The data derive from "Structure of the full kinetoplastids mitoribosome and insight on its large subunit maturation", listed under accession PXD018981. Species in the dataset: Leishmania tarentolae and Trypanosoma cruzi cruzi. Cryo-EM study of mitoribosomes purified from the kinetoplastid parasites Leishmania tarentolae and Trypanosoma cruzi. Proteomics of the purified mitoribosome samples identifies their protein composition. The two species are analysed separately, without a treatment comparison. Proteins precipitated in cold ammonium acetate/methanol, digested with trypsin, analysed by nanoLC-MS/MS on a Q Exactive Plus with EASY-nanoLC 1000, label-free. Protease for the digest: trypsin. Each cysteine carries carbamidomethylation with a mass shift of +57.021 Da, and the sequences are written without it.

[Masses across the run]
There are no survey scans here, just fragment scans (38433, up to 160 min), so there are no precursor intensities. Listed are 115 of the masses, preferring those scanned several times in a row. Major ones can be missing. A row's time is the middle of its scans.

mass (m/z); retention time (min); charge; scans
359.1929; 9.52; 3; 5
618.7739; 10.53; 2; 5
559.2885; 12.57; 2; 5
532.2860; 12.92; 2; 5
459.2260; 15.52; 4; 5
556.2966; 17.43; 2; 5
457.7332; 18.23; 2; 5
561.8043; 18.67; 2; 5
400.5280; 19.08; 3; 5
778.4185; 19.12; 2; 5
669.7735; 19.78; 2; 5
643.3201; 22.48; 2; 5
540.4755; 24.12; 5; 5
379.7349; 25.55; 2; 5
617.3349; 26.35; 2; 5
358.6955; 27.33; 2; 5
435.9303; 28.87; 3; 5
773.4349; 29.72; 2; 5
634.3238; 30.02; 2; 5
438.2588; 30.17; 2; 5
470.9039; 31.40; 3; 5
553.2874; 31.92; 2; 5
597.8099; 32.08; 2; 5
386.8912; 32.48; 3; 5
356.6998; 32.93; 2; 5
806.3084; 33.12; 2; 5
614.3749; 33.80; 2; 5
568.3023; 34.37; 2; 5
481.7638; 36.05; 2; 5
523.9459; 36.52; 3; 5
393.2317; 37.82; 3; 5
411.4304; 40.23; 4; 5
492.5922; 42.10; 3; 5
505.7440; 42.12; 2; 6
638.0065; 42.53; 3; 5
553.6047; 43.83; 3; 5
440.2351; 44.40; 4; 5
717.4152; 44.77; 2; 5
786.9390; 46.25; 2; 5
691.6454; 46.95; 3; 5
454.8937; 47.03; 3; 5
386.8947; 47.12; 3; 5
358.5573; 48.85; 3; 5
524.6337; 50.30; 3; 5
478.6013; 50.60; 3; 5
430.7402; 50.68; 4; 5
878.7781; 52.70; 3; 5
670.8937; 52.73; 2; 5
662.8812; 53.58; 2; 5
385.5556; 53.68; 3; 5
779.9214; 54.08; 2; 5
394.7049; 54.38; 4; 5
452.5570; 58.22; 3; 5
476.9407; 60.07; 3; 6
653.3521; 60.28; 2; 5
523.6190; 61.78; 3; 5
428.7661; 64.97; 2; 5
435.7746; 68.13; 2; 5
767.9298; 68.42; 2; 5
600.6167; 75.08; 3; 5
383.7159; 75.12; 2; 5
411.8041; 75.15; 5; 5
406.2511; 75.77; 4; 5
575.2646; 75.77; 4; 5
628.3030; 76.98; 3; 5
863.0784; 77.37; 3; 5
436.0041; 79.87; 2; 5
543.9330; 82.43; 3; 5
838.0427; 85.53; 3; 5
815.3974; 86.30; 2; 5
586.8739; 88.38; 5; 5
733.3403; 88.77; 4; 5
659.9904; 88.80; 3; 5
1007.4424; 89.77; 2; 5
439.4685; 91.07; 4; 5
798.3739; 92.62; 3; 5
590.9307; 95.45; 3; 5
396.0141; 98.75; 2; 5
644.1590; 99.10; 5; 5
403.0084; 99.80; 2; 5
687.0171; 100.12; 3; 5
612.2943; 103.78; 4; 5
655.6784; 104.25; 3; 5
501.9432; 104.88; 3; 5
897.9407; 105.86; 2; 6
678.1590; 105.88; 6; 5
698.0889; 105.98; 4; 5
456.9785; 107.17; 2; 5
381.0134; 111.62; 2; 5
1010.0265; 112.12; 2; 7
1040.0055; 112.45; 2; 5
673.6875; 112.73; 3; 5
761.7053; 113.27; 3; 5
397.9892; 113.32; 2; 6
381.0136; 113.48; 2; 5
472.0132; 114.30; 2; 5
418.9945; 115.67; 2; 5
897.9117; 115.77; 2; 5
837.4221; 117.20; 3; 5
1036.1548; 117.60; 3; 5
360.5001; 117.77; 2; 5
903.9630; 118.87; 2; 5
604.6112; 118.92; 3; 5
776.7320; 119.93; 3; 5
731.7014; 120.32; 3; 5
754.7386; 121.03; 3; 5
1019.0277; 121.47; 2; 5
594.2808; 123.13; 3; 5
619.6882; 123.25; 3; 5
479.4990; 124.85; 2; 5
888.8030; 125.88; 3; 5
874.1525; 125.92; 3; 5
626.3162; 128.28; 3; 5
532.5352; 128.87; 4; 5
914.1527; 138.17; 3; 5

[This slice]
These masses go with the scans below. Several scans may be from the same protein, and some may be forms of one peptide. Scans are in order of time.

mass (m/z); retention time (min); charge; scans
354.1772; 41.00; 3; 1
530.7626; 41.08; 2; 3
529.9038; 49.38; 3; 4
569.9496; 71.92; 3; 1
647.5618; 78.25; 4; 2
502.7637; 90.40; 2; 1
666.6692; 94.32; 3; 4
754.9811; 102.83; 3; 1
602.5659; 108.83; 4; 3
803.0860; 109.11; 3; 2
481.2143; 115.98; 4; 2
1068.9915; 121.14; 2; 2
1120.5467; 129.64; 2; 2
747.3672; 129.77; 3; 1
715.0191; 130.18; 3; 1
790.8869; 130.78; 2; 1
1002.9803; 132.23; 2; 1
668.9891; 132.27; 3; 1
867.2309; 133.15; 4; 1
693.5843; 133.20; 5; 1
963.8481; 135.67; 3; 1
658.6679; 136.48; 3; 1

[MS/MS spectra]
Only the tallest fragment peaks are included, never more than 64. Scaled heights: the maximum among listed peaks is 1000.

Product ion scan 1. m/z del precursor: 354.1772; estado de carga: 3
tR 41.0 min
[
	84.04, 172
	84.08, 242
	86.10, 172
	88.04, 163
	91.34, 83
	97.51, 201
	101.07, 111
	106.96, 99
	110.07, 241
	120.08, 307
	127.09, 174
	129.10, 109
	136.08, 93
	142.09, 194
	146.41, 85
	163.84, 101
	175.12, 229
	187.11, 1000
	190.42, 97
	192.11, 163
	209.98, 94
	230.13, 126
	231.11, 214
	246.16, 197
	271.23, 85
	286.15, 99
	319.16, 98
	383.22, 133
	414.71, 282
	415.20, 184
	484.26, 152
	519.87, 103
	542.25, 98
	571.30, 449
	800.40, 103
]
Proposed sequence: DVQFSTHAR (secure)
Protein: Putative mitochondrial RNA binding complex 1 subunit (C3747_40g181, A0A2V2WZN3, Trypanosoma cruzi)
Fragment matches: 175.12 y1, 246.16 y2, 383.22 y3, 192.11 y3^2, 484.26 y4, 571.30 y5, 286.15 y5^2, 414.71 y7-18^2, 415.20 y7-17^2, 88.04 a1, 187.11 a2, 84.04 imm(Q-17), 101.07 imm(Q), 110.07 imm(H), 120.08 imm(F)

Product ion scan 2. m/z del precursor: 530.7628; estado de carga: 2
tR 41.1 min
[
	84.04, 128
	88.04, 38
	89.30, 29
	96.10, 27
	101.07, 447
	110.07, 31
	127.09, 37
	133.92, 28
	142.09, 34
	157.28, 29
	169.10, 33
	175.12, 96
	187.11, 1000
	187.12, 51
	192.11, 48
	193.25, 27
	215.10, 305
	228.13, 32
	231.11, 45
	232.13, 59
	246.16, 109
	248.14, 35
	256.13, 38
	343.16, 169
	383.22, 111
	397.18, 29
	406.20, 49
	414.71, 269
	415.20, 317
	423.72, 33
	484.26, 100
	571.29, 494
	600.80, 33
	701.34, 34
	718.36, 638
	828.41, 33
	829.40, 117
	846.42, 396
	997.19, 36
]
Same neutral mass as scan 1, in a different charge state and at about the same time. The peaks in common include scan 1's y1, y2, y3, y4 and y5.
Proposed sequence: DVQFSTHAR (secure)
Protein: Putative mitochondrial RNA binding complex 1 subunit (C3747_40g181, A0A2V2WZN3, Trypanosoma cruzi)
Fragment matches: 175.12 y1, 246.16 y2, 383.22 y3, 484.26 y4, 571.29 y5, 718.36 y6, 846.42 y7, 423.72 y7^2, 215.10 b2, 343.16 b3, 701.34 y6-17, 828.41 y7-18, 829.40 y7-17, 414.71 y7-18^2, 415.20 y7-17^2, 88.04 a1, 187.11 a2, 228.13 int(VQ), 397.18 int(STHA), 84.04 imm(Q-17), 101.07 imm(Q), 110.07 imm(H)

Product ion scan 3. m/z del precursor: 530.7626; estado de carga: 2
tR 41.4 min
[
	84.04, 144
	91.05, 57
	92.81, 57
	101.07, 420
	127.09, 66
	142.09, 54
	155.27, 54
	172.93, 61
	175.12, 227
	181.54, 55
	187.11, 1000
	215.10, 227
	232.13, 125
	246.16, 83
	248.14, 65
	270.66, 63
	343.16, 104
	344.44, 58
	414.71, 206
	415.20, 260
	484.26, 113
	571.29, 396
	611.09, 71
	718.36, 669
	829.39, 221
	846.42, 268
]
Same precursor as scan 2 and at about the same time. The peaks in common include scan 2's b2, b3, y1, y2, y4, y5, y6 and y7.
Proposed sequence: DVQFSTHAR (secure)
Protein: Putative mitochondrial RNA binding complex 1 subunit (C3747_40g181, A0A2V2WZN3, Trypanosoma cruzi)
Fragment matches: 175.12 y1, 246.16 y2, 484.26 y4, 571.29 y5, 718.36 y6, 846.42 y7, 215.10 b2, 343.16 b3, 829.39 y7-17, 414.71 y7-18^2, 415.20 y7-17^2, 187.11 a2, 84.04 imm(Q-17), 101.07 imm(Q)

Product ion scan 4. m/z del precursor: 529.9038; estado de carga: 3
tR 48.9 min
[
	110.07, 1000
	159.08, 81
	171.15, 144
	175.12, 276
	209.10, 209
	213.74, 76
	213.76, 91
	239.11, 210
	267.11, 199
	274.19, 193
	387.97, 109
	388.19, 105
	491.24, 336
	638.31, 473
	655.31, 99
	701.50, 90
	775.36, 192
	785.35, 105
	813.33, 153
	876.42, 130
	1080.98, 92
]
Proposed sequence: HEASESATHFMGQR (probable)
Protein: Large ribosomal subunit protein mL46 N-terminal domain-containing protein (ECC02_010026, A0A7J6XSA4, Trypanosoma cruzi)
Fragment matches: 175.12 y1, 491.24 y4, 638.31 y5, 775.36 y6, 388.19 y6^2, 876.42 y7, 267.11 b2, 813.33 b8, 239.11 a2, 159.08 int(AS), 110.07 imm(H)

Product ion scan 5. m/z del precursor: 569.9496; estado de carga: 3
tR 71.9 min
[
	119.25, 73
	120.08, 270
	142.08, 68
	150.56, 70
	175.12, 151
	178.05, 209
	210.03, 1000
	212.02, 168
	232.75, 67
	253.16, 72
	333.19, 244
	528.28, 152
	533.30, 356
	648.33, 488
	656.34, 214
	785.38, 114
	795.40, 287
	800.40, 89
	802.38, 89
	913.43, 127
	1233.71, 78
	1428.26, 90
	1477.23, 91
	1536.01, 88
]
Proposed sequence: LREEQEQFDSISAR (secure)
Protein: Putative mitochondrial RNA binding complex 1 subunit (C3747_40g181, A0A2V2WZN3, Trypanosoma cruzi)
Fragment matches: 175.12 y1, 333.19 y3, 533.30 y5, 648.33 y6, 795.40 y7, 528.28 b4, 656.34 b5, 785.38 b6, 913.43 b7, 253.16 b2-17, 120.08 imm(F)

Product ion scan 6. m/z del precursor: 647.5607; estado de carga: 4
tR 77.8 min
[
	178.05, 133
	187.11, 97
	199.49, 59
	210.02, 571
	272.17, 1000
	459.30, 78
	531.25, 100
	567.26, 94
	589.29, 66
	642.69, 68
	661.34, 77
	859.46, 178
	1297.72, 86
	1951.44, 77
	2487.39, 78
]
Proposed sequence: not identified

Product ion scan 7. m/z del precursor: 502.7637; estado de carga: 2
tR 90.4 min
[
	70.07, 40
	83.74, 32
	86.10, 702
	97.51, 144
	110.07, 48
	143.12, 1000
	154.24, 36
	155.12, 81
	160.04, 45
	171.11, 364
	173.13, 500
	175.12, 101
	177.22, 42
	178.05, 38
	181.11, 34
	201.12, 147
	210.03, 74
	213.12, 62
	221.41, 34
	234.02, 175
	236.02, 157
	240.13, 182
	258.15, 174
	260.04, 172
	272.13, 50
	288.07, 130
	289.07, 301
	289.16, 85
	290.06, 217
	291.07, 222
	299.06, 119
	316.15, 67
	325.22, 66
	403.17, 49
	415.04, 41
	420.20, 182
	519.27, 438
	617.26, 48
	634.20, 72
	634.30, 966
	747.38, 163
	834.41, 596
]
Proposed sequence: GLSIDVMNR (secure)
Protein: Large ribosomal subunit protein mL46 N-terminal domain-containing protein (ECC02_010026, A0A7J6XSA4, Trypanosoma cruzi)
Fragment matches: 175.12 y1, 289.16 y2, 420.20 y3, 519.27 y4, 634.30 y5, 747.38 y6, 834.41 y7, 171.11 b2, 258.15 b3, 272.13 y2-17, 403.17 y3-17, 240.13 b3-18, 143.12 a2, 173.13 int(LS-28), 201.12 int(LS), 316.15 int(SID), 86.10 imm(L/I)

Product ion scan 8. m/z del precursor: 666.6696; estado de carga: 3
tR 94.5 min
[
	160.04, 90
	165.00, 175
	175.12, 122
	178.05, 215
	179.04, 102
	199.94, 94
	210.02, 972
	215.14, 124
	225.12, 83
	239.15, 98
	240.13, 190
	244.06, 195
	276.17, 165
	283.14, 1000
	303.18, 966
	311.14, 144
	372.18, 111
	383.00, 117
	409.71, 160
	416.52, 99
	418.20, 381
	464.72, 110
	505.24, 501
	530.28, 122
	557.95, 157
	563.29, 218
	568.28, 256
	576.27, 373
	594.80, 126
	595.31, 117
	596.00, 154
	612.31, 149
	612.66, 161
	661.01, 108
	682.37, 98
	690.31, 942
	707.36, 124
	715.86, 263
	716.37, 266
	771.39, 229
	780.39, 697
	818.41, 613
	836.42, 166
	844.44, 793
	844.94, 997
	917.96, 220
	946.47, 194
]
Proposed sequence: no confident match

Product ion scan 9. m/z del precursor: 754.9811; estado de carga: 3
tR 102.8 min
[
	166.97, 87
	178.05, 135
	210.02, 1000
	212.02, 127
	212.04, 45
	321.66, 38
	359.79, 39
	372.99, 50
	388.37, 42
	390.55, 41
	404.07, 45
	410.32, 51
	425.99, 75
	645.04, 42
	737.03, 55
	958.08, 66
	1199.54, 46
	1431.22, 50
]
Proposed sequence: no reliable match

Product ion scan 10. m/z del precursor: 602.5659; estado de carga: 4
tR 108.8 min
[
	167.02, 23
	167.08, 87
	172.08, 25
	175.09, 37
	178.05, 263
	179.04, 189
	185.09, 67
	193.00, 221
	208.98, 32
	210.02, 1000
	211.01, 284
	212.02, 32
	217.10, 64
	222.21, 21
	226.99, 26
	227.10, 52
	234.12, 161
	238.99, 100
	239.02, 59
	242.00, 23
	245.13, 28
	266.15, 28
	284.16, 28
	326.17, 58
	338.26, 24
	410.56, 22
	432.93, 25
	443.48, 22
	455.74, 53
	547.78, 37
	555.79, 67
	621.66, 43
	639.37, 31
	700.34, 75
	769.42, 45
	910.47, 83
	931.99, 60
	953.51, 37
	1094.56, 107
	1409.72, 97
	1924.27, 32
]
Proposed sequence: NFPSVPEVKPFAPSPIETAHSR (probable)
Protein: Putative mitochondrial RNA binding complex 1 subunit (C3747_40g181, A0A2V2WZN3, Trypanosoma cruzi)
Fragment matches: 700.34 y6, 910.47 y8, 455.74 y8^2, 1094.56 y10, 547.78 y10^2, 1409.72 y13, 769.42 y14^2, 931.99 y17^2, 621.66 y17^3, 245.13 y2-17, 234.12 a2, 266.15 int(PSV-18), 284.16 int(PSV), 326.17 int(VPE)

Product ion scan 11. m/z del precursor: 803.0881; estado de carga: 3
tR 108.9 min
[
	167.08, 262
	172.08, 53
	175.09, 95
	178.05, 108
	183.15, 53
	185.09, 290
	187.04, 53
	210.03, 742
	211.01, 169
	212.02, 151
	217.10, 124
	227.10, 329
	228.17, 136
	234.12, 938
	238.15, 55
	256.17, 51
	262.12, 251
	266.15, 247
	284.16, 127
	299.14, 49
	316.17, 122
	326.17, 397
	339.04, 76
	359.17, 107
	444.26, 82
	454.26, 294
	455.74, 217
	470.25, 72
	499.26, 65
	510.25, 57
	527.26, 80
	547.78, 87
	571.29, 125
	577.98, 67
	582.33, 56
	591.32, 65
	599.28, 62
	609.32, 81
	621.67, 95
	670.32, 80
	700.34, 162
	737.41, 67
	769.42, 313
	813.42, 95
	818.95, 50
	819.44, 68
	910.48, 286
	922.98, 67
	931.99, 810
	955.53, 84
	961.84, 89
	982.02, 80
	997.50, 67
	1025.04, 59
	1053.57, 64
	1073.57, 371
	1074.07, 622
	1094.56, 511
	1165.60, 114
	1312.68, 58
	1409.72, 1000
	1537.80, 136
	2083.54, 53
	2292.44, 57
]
Same neutral mass as scan 10, in a different charge state and at about the same time. Recurring here: scan 10's y6, y8, y8^2, y10, y10^2, y13 and y17^2.
Proposed sequence: NFPSVPEVKPFAPSPIETAHSR (secure)
Protein: Putative mitochondrial RNA binding complex 1 subunit (C3747_40g181, A0A2V2WZN3, Trypanosoma cruzi)
Fragment matches: 470.25 y4, 571.29 y5, 700.34 y6, 813.42 y7, 910.48 y8, 455.74 y8^2, 997.50 y9, 499.26 y9^2, 1094.56 y10, 547.78 y10^2, 1165.60 y11, 1312.68 y12, 1409.72 y13, 1537.80 y14, 818.95 y15^2, 931.99 y17^2, 1025.04 y19^2, 1073.57 y20^2, 262.12 b2, 359.17 b3, 922.98 y17-18^2, 527.26 b5-18, 234.12 a2, 167.08 int(PS-18), 185.09 int(PS), 227.10 int(PE), 228.17 int(VK), 266.15 int(PSV-18), 284.16 int(PSV), 316.17 int(PFA), 326.17 int(VPE), 454.26 int(PEVK), 510.25 int(PSVPE), 609.32 int(PSVPEV)

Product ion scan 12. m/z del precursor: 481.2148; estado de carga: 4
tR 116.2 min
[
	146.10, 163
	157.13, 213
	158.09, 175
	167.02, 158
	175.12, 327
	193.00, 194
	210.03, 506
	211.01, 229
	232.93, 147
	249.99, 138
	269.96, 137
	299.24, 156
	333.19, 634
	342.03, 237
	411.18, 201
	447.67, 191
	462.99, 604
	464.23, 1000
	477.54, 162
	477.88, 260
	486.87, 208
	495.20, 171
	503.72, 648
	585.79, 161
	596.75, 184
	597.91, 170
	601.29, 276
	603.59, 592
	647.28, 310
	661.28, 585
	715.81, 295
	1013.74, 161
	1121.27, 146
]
Proposed sequence: unknown

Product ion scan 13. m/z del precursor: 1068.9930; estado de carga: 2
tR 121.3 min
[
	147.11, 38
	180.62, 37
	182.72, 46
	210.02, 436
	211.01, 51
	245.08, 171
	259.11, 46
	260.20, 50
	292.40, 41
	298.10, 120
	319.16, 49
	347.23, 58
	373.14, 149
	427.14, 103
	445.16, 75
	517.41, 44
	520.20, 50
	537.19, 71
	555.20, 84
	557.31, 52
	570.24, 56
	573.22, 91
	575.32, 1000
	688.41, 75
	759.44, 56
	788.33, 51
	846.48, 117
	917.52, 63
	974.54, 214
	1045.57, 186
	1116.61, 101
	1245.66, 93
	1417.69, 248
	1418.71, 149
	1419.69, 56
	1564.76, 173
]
Proposed sequence: EADEQFGDEAAGASALPMSLK (secure)
Protein: Putative mitochondrial RNA binding complex 1 subunit (C3747_40g181, A0A2V2WZN3, Trypanosoma cruzi)
Fragment matches: 147.11 y1, 260.20 y2, 347.23 y3, 575.32 y5, 688.41 y6, 759.44 y7, 846.48 y8, 917.52 y9, 974.54 y10, 1045.57 y11, 1116.61 y12, 1245.66 y13, 1417.69 y15, 1564.76 y16, 445.16 b4, 573.22 b5, 557.31 y5-18, 298.10 b3-18, 427.14 b4-18, 555.20 b5-18, 245.08 int(DE), 373.14 int(DEQ), 520.20 int(DEQF)

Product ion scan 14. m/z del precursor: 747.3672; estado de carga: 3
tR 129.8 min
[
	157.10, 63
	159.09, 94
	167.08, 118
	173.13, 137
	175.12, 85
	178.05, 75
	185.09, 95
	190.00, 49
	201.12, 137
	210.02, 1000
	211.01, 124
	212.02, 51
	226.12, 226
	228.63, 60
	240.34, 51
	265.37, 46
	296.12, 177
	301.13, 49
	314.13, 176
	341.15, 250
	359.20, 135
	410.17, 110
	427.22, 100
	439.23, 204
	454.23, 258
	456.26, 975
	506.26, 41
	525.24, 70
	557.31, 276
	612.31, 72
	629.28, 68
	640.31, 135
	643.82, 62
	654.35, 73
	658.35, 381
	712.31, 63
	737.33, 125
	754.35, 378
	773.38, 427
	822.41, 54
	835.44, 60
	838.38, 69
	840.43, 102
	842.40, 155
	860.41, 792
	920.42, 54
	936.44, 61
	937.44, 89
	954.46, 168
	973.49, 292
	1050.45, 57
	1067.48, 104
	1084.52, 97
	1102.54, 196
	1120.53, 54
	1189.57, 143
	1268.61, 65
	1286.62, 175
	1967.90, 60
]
Proposed sequence: VTPQDLWNPSELSDTTPPSR (secure)
Protein: Large ribosomal subunit protein mL46 N-terminal domain-containing protein (ECC02_010026, A0A7J6XSA4, Trypanosoma cruzi)
Fragment matches: 175.12 y1, 359.20 y3, 456.26 y4, 228.63 y4^2, 557.31 y5, 658.35 y6, 773.38 y7, 860.41 y8, 973.49 y9, 1102.54 y10, 1189.57 y11, 1286.62 y12, 643.82 y12^2, 201.12 b2, 654.35 b6, 840.43 b7, 954.46 b8, 439.23 y4-17, 842.40 y8-18, 1084.52 y10-18, 1268.61 y12-18, 822.41 b7-18, 937.44 b8-17, 1120.53 b10-18, 173.13 a2, 157.10 int(PS-28), 167.08 int(PS-18), 185.09 int(PS), 226.12 int(PQ), 296.12 int(PSE-18), 301.13 int(WN), 314.13 int(PSE), 341.15 int(PQD), 427.22 int(PSEL), 454.23 int(PQDL), 629.28 int(PSELSD), 640.31 int(PQDLW), 754.35 int(PQDLWN), 159.09 imm(W)

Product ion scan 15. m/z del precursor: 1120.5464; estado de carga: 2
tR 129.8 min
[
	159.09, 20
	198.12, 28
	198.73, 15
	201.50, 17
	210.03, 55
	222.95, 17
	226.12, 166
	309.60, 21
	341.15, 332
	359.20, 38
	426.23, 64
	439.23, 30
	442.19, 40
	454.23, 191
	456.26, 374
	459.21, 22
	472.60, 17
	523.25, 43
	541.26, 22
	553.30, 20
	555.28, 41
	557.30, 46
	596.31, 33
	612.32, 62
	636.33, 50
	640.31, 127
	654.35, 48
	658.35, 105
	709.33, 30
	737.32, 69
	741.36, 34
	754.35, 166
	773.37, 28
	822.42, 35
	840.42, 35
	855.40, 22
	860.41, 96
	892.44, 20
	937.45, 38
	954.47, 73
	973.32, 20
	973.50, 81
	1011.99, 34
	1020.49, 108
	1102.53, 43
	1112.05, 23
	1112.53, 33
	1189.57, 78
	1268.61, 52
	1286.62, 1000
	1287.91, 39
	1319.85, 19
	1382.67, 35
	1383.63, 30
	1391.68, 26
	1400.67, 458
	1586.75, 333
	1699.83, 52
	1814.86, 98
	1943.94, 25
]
Same neutral mass as scan 14, at another charge and at about the same time. Shared peaks include scan 14's y5, y6, y7, y8, y9, y10, y11 and y12.
Proposed sequence: VTPQDLWNPSELSDTTPPSR (secure)
Protein: Large ribosomal subunit protein mL46 N-terminal domain-containing protein (ECC02_010026, A0A7J6XSA4, Trypanosoma cruzi)
Fragment matches: 359.20 y3, 456.26 y4, 557.30 y5, 658.35 y6, 773.37 y7, 860.41 y8, 973.50 y9, 1102.53 y10, 1189.57 y11, 1286.62 y12, 1400.67 y13, 1586.75 y14, 1699.83 y15, 1814.86 y16, 1020.49 y18^2, 426.23 b4, 541.26 b5, 654.35 b6, 840.42 b7, 954.47 b8, 439.23 y4-17, 1268.61 y12-18, 1382.67 y13-18, 1383.63 y13-17, 523.25 b5-18, 636.33 b6-18, 822.42 b7-18, 937.45 b8-17, 1112.05 precursor-17^2, 198.12 int(PQ-28), 226.12 int(PQ), 341.15 int(PQD), 454.23 int(PQDL), 640.31 int(PQDLW), 754.35 int(PQDLWN), 159.09 imm(W)

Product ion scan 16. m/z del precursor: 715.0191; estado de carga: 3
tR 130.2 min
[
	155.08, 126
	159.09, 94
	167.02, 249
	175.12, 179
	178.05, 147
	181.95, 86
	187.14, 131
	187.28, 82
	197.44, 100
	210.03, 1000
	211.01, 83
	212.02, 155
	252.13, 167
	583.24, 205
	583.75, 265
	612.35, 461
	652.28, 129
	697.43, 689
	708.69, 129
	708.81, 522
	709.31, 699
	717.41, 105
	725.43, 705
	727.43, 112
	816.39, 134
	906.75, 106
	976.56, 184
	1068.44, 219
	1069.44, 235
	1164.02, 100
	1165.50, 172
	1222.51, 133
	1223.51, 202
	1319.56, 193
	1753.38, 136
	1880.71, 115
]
Proposed sequence: RSLPTGIPPGPPGFDWMCR picked at isotope +2 (probable)
Protein: Putative mitochondrial RNA binding complex 1 subunit (C3747_40g181, A0A2V2WZN3, Trypanosoma cruzi)
Fragment matches: 175.12 y1, 652.28 y4, 1068.44 y8, 1165.50 y9, 583.24 y9^2, 1222.51 y10, 1319.56 y11, 708.81 y12^2, 612.35 b6, 725.43 b7, 976.56 b10, 697.43 a7, 252.13 int(PPG), 159.09 imm(W), 709.31 y12^2 iso1, 1069.44 y8 iso1, 1223.51 y10 iso1

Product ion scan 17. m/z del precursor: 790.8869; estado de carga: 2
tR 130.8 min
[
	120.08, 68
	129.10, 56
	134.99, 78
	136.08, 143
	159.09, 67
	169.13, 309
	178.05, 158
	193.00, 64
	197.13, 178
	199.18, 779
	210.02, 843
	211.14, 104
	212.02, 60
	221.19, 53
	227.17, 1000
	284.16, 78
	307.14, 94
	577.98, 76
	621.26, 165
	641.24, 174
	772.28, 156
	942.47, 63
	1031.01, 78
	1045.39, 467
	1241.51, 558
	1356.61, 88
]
Proposed sequence: IIIPVSWMCSSCK (secure)
Protein: Putative mitochondrial RNA binding complex 1 subunit (C3747_40g181, A0A2V2WZN3, Trypanosoma cruzi)
Fragment matches: 307.14 y2, 641.24 y5, 772.28 y6, 1045.39 y8, 1241.51 y10, 621.26 y10^2, 227.17 b2, 129.10 y1-18, 199.18 a2, 169.13 int(PV-28), 197.13 int(PV), 211.14 int(IP), 284.16 int(PVS), 159.09 imm(W)

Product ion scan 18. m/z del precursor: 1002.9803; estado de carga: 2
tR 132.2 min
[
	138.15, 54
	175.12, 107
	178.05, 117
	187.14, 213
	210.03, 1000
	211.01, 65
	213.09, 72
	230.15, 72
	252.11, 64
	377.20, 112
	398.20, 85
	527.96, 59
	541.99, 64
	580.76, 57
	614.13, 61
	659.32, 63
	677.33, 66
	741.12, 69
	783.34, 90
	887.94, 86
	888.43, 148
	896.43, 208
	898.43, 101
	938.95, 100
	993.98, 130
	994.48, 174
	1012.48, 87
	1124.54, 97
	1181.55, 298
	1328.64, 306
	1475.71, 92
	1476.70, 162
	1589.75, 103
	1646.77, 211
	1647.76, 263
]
Proposed sequence: ETKGNFFGLDLYQDAMR (secure)
Protein: Large ribosomal subunit protein mL46 N-terminal domain-containing protein (ECC02_010026, A0A7J6XSA4, Trypanosoma cruzi)
Fragment matches: 175.12 y1, 377.20 y3, 783.34 y6, 896.43 y7, 1124.54 y9, 1181.55 y10, 1328.64 y11, 1475.71 y12, 1589.75 y13, 1646.77 y14, 887.94 y15^2, 677.33 b6, 994.48 b9, 213.09 b2-18, 398.20 b4-18, 659.32 b6-18, 993.98 precursor-18^2, 230.15 int(TK), 888.43 y15^2 iso1

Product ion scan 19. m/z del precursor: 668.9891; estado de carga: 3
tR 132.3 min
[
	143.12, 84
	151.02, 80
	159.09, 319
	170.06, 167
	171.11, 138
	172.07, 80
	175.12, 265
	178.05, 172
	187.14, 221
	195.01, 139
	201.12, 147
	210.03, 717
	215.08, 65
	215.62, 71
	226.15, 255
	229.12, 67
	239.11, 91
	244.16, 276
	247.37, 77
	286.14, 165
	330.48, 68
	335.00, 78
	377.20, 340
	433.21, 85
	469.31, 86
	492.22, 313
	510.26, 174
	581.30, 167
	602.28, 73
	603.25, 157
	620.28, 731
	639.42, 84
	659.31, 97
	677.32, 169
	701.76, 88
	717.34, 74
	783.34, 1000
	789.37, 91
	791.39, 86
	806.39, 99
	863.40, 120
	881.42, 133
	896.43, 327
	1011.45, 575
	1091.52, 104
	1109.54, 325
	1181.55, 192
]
The same neutral mass as scan 18, in a different charge state and at about the same time. The peaks in common include scan 18's b6, y1, y3, y6, y7 and y10.
Proposed sequence: ETKGNFFGLDLYQDAMR (secure)
Protein: Large ribosomal subunit protein mL46 N-terminal domain-containing protein (ECC02_010026, A0A7J6XSA4, Trypanosoma cruzi)
Fragment matches: 175.12 y1, 377.20 y3, 492.22 y4, 620.28 y5, 783.34 y6, 896.43 y7, 1011.45 y8, 1181.55 y10, 677.32 b6, 881.42 b8, 602.28 y5-18, 603.25 y5-17, 659.31 b6-18, 863.40 b8-18, 1091.52 b10-18, 143.12 int(GL-28), 171.11 int(GL), 172.07 int(GN), 201.12 int(LD-28), 229.12 int(LD), 286.14 int(GLD), 433.21 int(FGLD)

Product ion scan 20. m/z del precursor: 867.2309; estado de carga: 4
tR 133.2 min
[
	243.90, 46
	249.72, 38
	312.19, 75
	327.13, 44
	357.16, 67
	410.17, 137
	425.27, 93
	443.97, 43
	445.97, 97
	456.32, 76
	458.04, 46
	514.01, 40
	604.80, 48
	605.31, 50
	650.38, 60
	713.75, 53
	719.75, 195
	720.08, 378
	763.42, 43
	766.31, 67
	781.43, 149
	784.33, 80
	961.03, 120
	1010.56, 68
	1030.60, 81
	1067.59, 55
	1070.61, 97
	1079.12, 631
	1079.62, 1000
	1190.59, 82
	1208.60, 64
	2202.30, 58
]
Proposed sequence: TPIIPQMPGGDTVPGSNTGVLVGYLLHRHPVLK picked at isotope +2 (probable)
Protein: Large ribosomal subunit protein mL46 N-terminal domain-containing protein (ECC02_010026, A0A7J6XSA4, Trypanosoma cruzi)
Fragment matches: 456.32 y4, 1079.12 y20^2, 719.75 y20^3, 312.19 b3, 425.27 b4, 650.38 b6, 781.43 b7, 1208.60 b12, 1070.61 y20-17^2, 763.42 b7-18, 1190.59 b12-18, 327.13 int(PGGD), 357.16 int(PQM), 720.08 y20^3 iso1, 1079.62 y20^2 iso1

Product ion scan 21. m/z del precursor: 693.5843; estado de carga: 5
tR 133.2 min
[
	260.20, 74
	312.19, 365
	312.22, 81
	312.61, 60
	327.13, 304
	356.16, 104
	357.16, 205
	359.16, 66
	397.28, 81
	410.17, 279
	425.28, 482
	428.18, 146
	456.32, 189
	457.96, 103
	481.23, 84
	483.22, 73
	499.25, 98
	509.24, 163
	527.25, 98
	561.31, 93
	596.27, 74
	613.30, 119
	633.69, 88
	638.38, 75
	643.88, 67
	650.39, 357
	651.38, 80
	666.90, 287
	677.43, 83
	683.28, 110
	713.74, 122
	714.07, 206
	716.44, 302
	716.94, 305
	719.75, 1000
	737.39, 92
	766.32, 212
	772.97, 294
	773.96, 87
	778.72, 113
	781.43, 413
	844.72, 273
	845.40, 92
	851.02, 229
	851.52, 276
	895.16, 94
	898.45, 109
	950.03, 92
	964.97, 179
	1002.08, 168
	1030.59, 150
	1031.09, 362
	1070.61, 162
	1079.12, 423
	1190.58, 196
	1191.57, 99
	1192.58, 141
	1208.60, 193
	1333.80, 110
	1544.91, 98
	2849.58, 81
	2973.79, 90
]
Proposed sequence: TPIIPQMPGGDTVPGSNTGVLVGYLLHRHPVLK (probable)
Protein: Large ribosomal subunit protein mL46 N-terminal domain-containing protein (ECC02_010026, A0A7J6XSA4, Trypanosoma cruzi)
Fragment matches: 260.20 y2, 456.32 y4, 638.38 y10^2, 666.90 y11^2, 716.44 y12^2, 772.97 y13^2, 851.02 y15^2, 1002.08 y18^2, 1030.59 y19^2, 1079.12 y20^2, 719.75 y20^3, 895.16 y26^3, 312.19 b3, 425.28 b4, 650.39 b6, 781.43 b7, 1208.60 b12, 1070.61 y20-17^2, 1190.58 b12-18, 1191.57 b12-17, 397.28 a4, 327.13 int(PGGD), 357.16 int(PQM), 428.18 int(PGGDT), 527.25 int(PGGDTV), 716.94 y12^2 iso1, 851.52 y15^2 iso1, 1031.09 y19^2 iso1, 1192.58 b12-17 iso1

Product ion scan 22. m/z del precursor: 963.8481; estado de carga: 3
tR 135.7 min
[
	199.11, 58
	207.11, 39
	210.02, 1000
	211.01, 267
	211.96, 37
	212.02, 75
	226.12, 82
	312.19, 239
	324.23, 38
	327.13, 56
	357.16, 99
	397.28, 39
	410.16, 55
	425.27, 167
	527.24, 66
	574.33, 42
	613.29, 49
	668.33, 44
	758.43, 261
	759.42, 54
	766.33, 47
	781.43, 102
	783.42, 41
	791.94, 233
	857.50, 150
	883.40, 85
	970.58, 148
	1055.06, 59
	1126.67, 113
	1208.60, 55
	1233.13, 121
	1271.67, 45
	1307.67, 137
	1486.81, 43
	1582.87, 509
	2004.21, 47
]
Relative to scan 21, this peptide measures about 574.36 Da lighter. Shared peaks include scan 21's b3, b4, b7 and b12. Shifted by that mass, divided by the ion's charge: that scan's y20^2 to 791.94 (y15^2 here).
Proposed sequence: TPIIPQMPGGDTVPGSNTGVLVGYLLHR (probable)
Protein: Large ribosomal subunit protein mL46 N-terminal domain-containing protein (ECC02_010026, A0A7J6XSA4, Trypanosoma cruzi)
Fragment matches: 758.43 y6, 857.50 y7, 970.58 y8, 1126.67 y10, 1582.87 y15, 791.94 y15^2, 1055.06 y21^2, 1233.13 y24^2, 199.11 b2, 312.19 b3, 425.27 b4, 781.43 b7, 1208.60 b12, 1307.67 b13, 783.42 y15-17^2, 397.28 a4, 226.12 int(PQ), 324.23 int(PII), 327.13 int(PGGD), 357.16 int(PQM), 527.24 int(PGGDTV)

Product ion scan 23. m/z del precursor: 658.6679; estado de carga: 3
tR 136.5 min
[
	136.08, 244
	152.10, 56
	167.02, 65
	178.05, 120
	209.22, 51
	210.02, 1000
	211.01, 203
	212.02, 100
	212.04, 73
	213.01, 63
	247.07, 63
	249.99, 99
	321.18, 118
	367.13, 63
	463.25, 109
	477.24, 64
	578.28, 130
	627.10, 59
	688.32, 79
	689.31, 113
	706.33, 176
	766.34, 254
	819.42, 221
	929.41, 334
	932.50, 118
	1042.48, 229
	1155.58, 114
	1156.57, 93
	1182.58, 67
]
Proposed sequence: KMDDYLYLIIQDAASSK (secure)
Protein: Large ribosomal subunit protein mL46 N-terminal domain-containing protein (ECC02_010026, A0A7J6XSA4, Trypanosoma cruzi)
Fragment matches: 321.18 y3, 463.25 y5, 578.28 y6, 706.33 y7, 819.42 y8, 932.50 y9, 766.34 b6, 929.41 b7, 1042.48 b8, 1155.58 b9, 688.32 y7-18, 689.31 y7-17, 247.07 int(MD), 136.08 imm(Y)

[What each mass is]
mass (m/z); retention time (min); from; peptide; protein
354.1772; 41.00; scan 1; DVQFSTHAR; Putative mitochondrial RNA binding complex 1 subunit (A0A2V2WZN3)
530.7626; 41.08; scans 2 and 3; DVQFSTHAR; Putative mitochondrial RNA binding complex 1 subunit (A0A2V2WZN3)
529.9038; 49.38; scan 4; HEASESATHFMGQR; Large ribosomal subunit protein mL46 N-terminal domain-containing protein (A0A7J6XSA4)
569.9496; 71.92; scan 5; LREEQEQFDSISAR; Putative mitochondrial RNA binding complex 1 subunit (A0A2V2WZN3)
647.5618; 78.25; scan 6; no label; -
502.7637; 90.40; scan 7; GLSIDVMNR; Large ribosomal subunit protein mL46 N-terminal domain-containing protein (A0A7J6XSA4)
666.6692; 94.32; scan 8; no label; -
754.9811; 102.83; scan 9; no label; -
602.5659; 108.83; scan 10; NFPSVPEVKPFAPSPIETAHSR; Putative mitochondrial RNA binding complex 1 subunit (A0A2V2WZN3)
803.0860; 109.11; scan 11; NFPSVPEVKPFAPSPIETAHSR; Putative mitochondrial RNA binding complex 1 subunit (A0A2V2WZN3)
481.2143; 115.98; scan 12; no label; -
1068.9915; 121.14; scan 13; EADEQFGDEAAGASALPMSLK; Putative mitochondrial RNA binding complex 1 subunit (A0A2V2WZN3)
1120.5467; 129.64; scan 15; VTPQDLWNPSELSDTTPPSR; Large ribosomal subunit protein mL46 N-terminal domain-containing protein (A0A7J6XSA4)
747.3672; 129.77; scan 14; VTPQDLWNPSELSDTTPPSR; Large ribosomal subunit protein mL46 N-terminal domain-containing protein (A0A7J6XSA4)
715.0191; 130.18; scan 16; RSLPTGIPPGPPGFDWMCR picked at isotope +2; Putative mitochondrial RNA binding complex 1 subunit (A0A2V2WZN3)
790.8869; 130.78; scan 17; IIIPVSWMCSSCK; Putative mitochondrial RNA binding complex 1 subunit (A0A2V2WZN3)
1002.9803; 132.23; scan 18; ETKGNFFGLDLYQDAMR; Large ribosomal subunit protein mL46 N-terminal domain-containing protein (A0A7J6XSA4)
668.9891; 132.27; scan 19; ETKGNFFGLDLYQDAMR; Large ribosomal subunit protein mL46 N-terminal domain-containing protein (A0A7J6XSA4)
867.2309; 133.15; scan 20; TPIIPQMPGGDTVPGSNTGVLVGYLLHRHPVLK picked at isotope +2; Large ribosomal subunit protein mL46 N-terminal domain-containing protein (A0A7J6XSA4)
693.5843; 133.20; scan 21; TPIIPQMPGGDTVPGSNTGVLVGYLLHRHPVLK; Large ribosomal subunit protein mL46 N-terminal domain-containing protein (A0A7J6XSA4)
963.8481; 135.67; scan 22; TPIIPQMPGGDTVPGSNTGVLVGYLLHR; Large ribosomal subunit protein mL46 N-terminal domain-containing protein (A0A7J6XSA4)
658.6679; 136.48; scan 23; KMDDYLYLIIQDAASSK; Large ribosomal subunit protein mL46 N-terminal domain-containing protein (A0A7J6XSA4)

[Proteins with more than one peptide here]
- Scans 1, 2, 3, 5, 10, 11, 13, 16 and 17: 6 peptides of Putative mitochondrial RNA binding complex 1 subunit (C3747_40g181, A0A2V2WZN3, Trypanosoma cruzi). These scans cover residues 178-212, 221-242, 249-267, 315-327 and 354-362 of its 538 residues.
- Scans 4, 7, 14, 15, 18, 19, 20, 21, 22 and 23: 7 peptides of Large ribosomal subunit protein mL46 N-terminal domain-containing protein (ECC02_010026, A0A7J6XSA4, Trypanosoma cruzi). These scans cover residues 97-129, 153-175, 180-196, 208-227 and 233-249 of its 360 residues.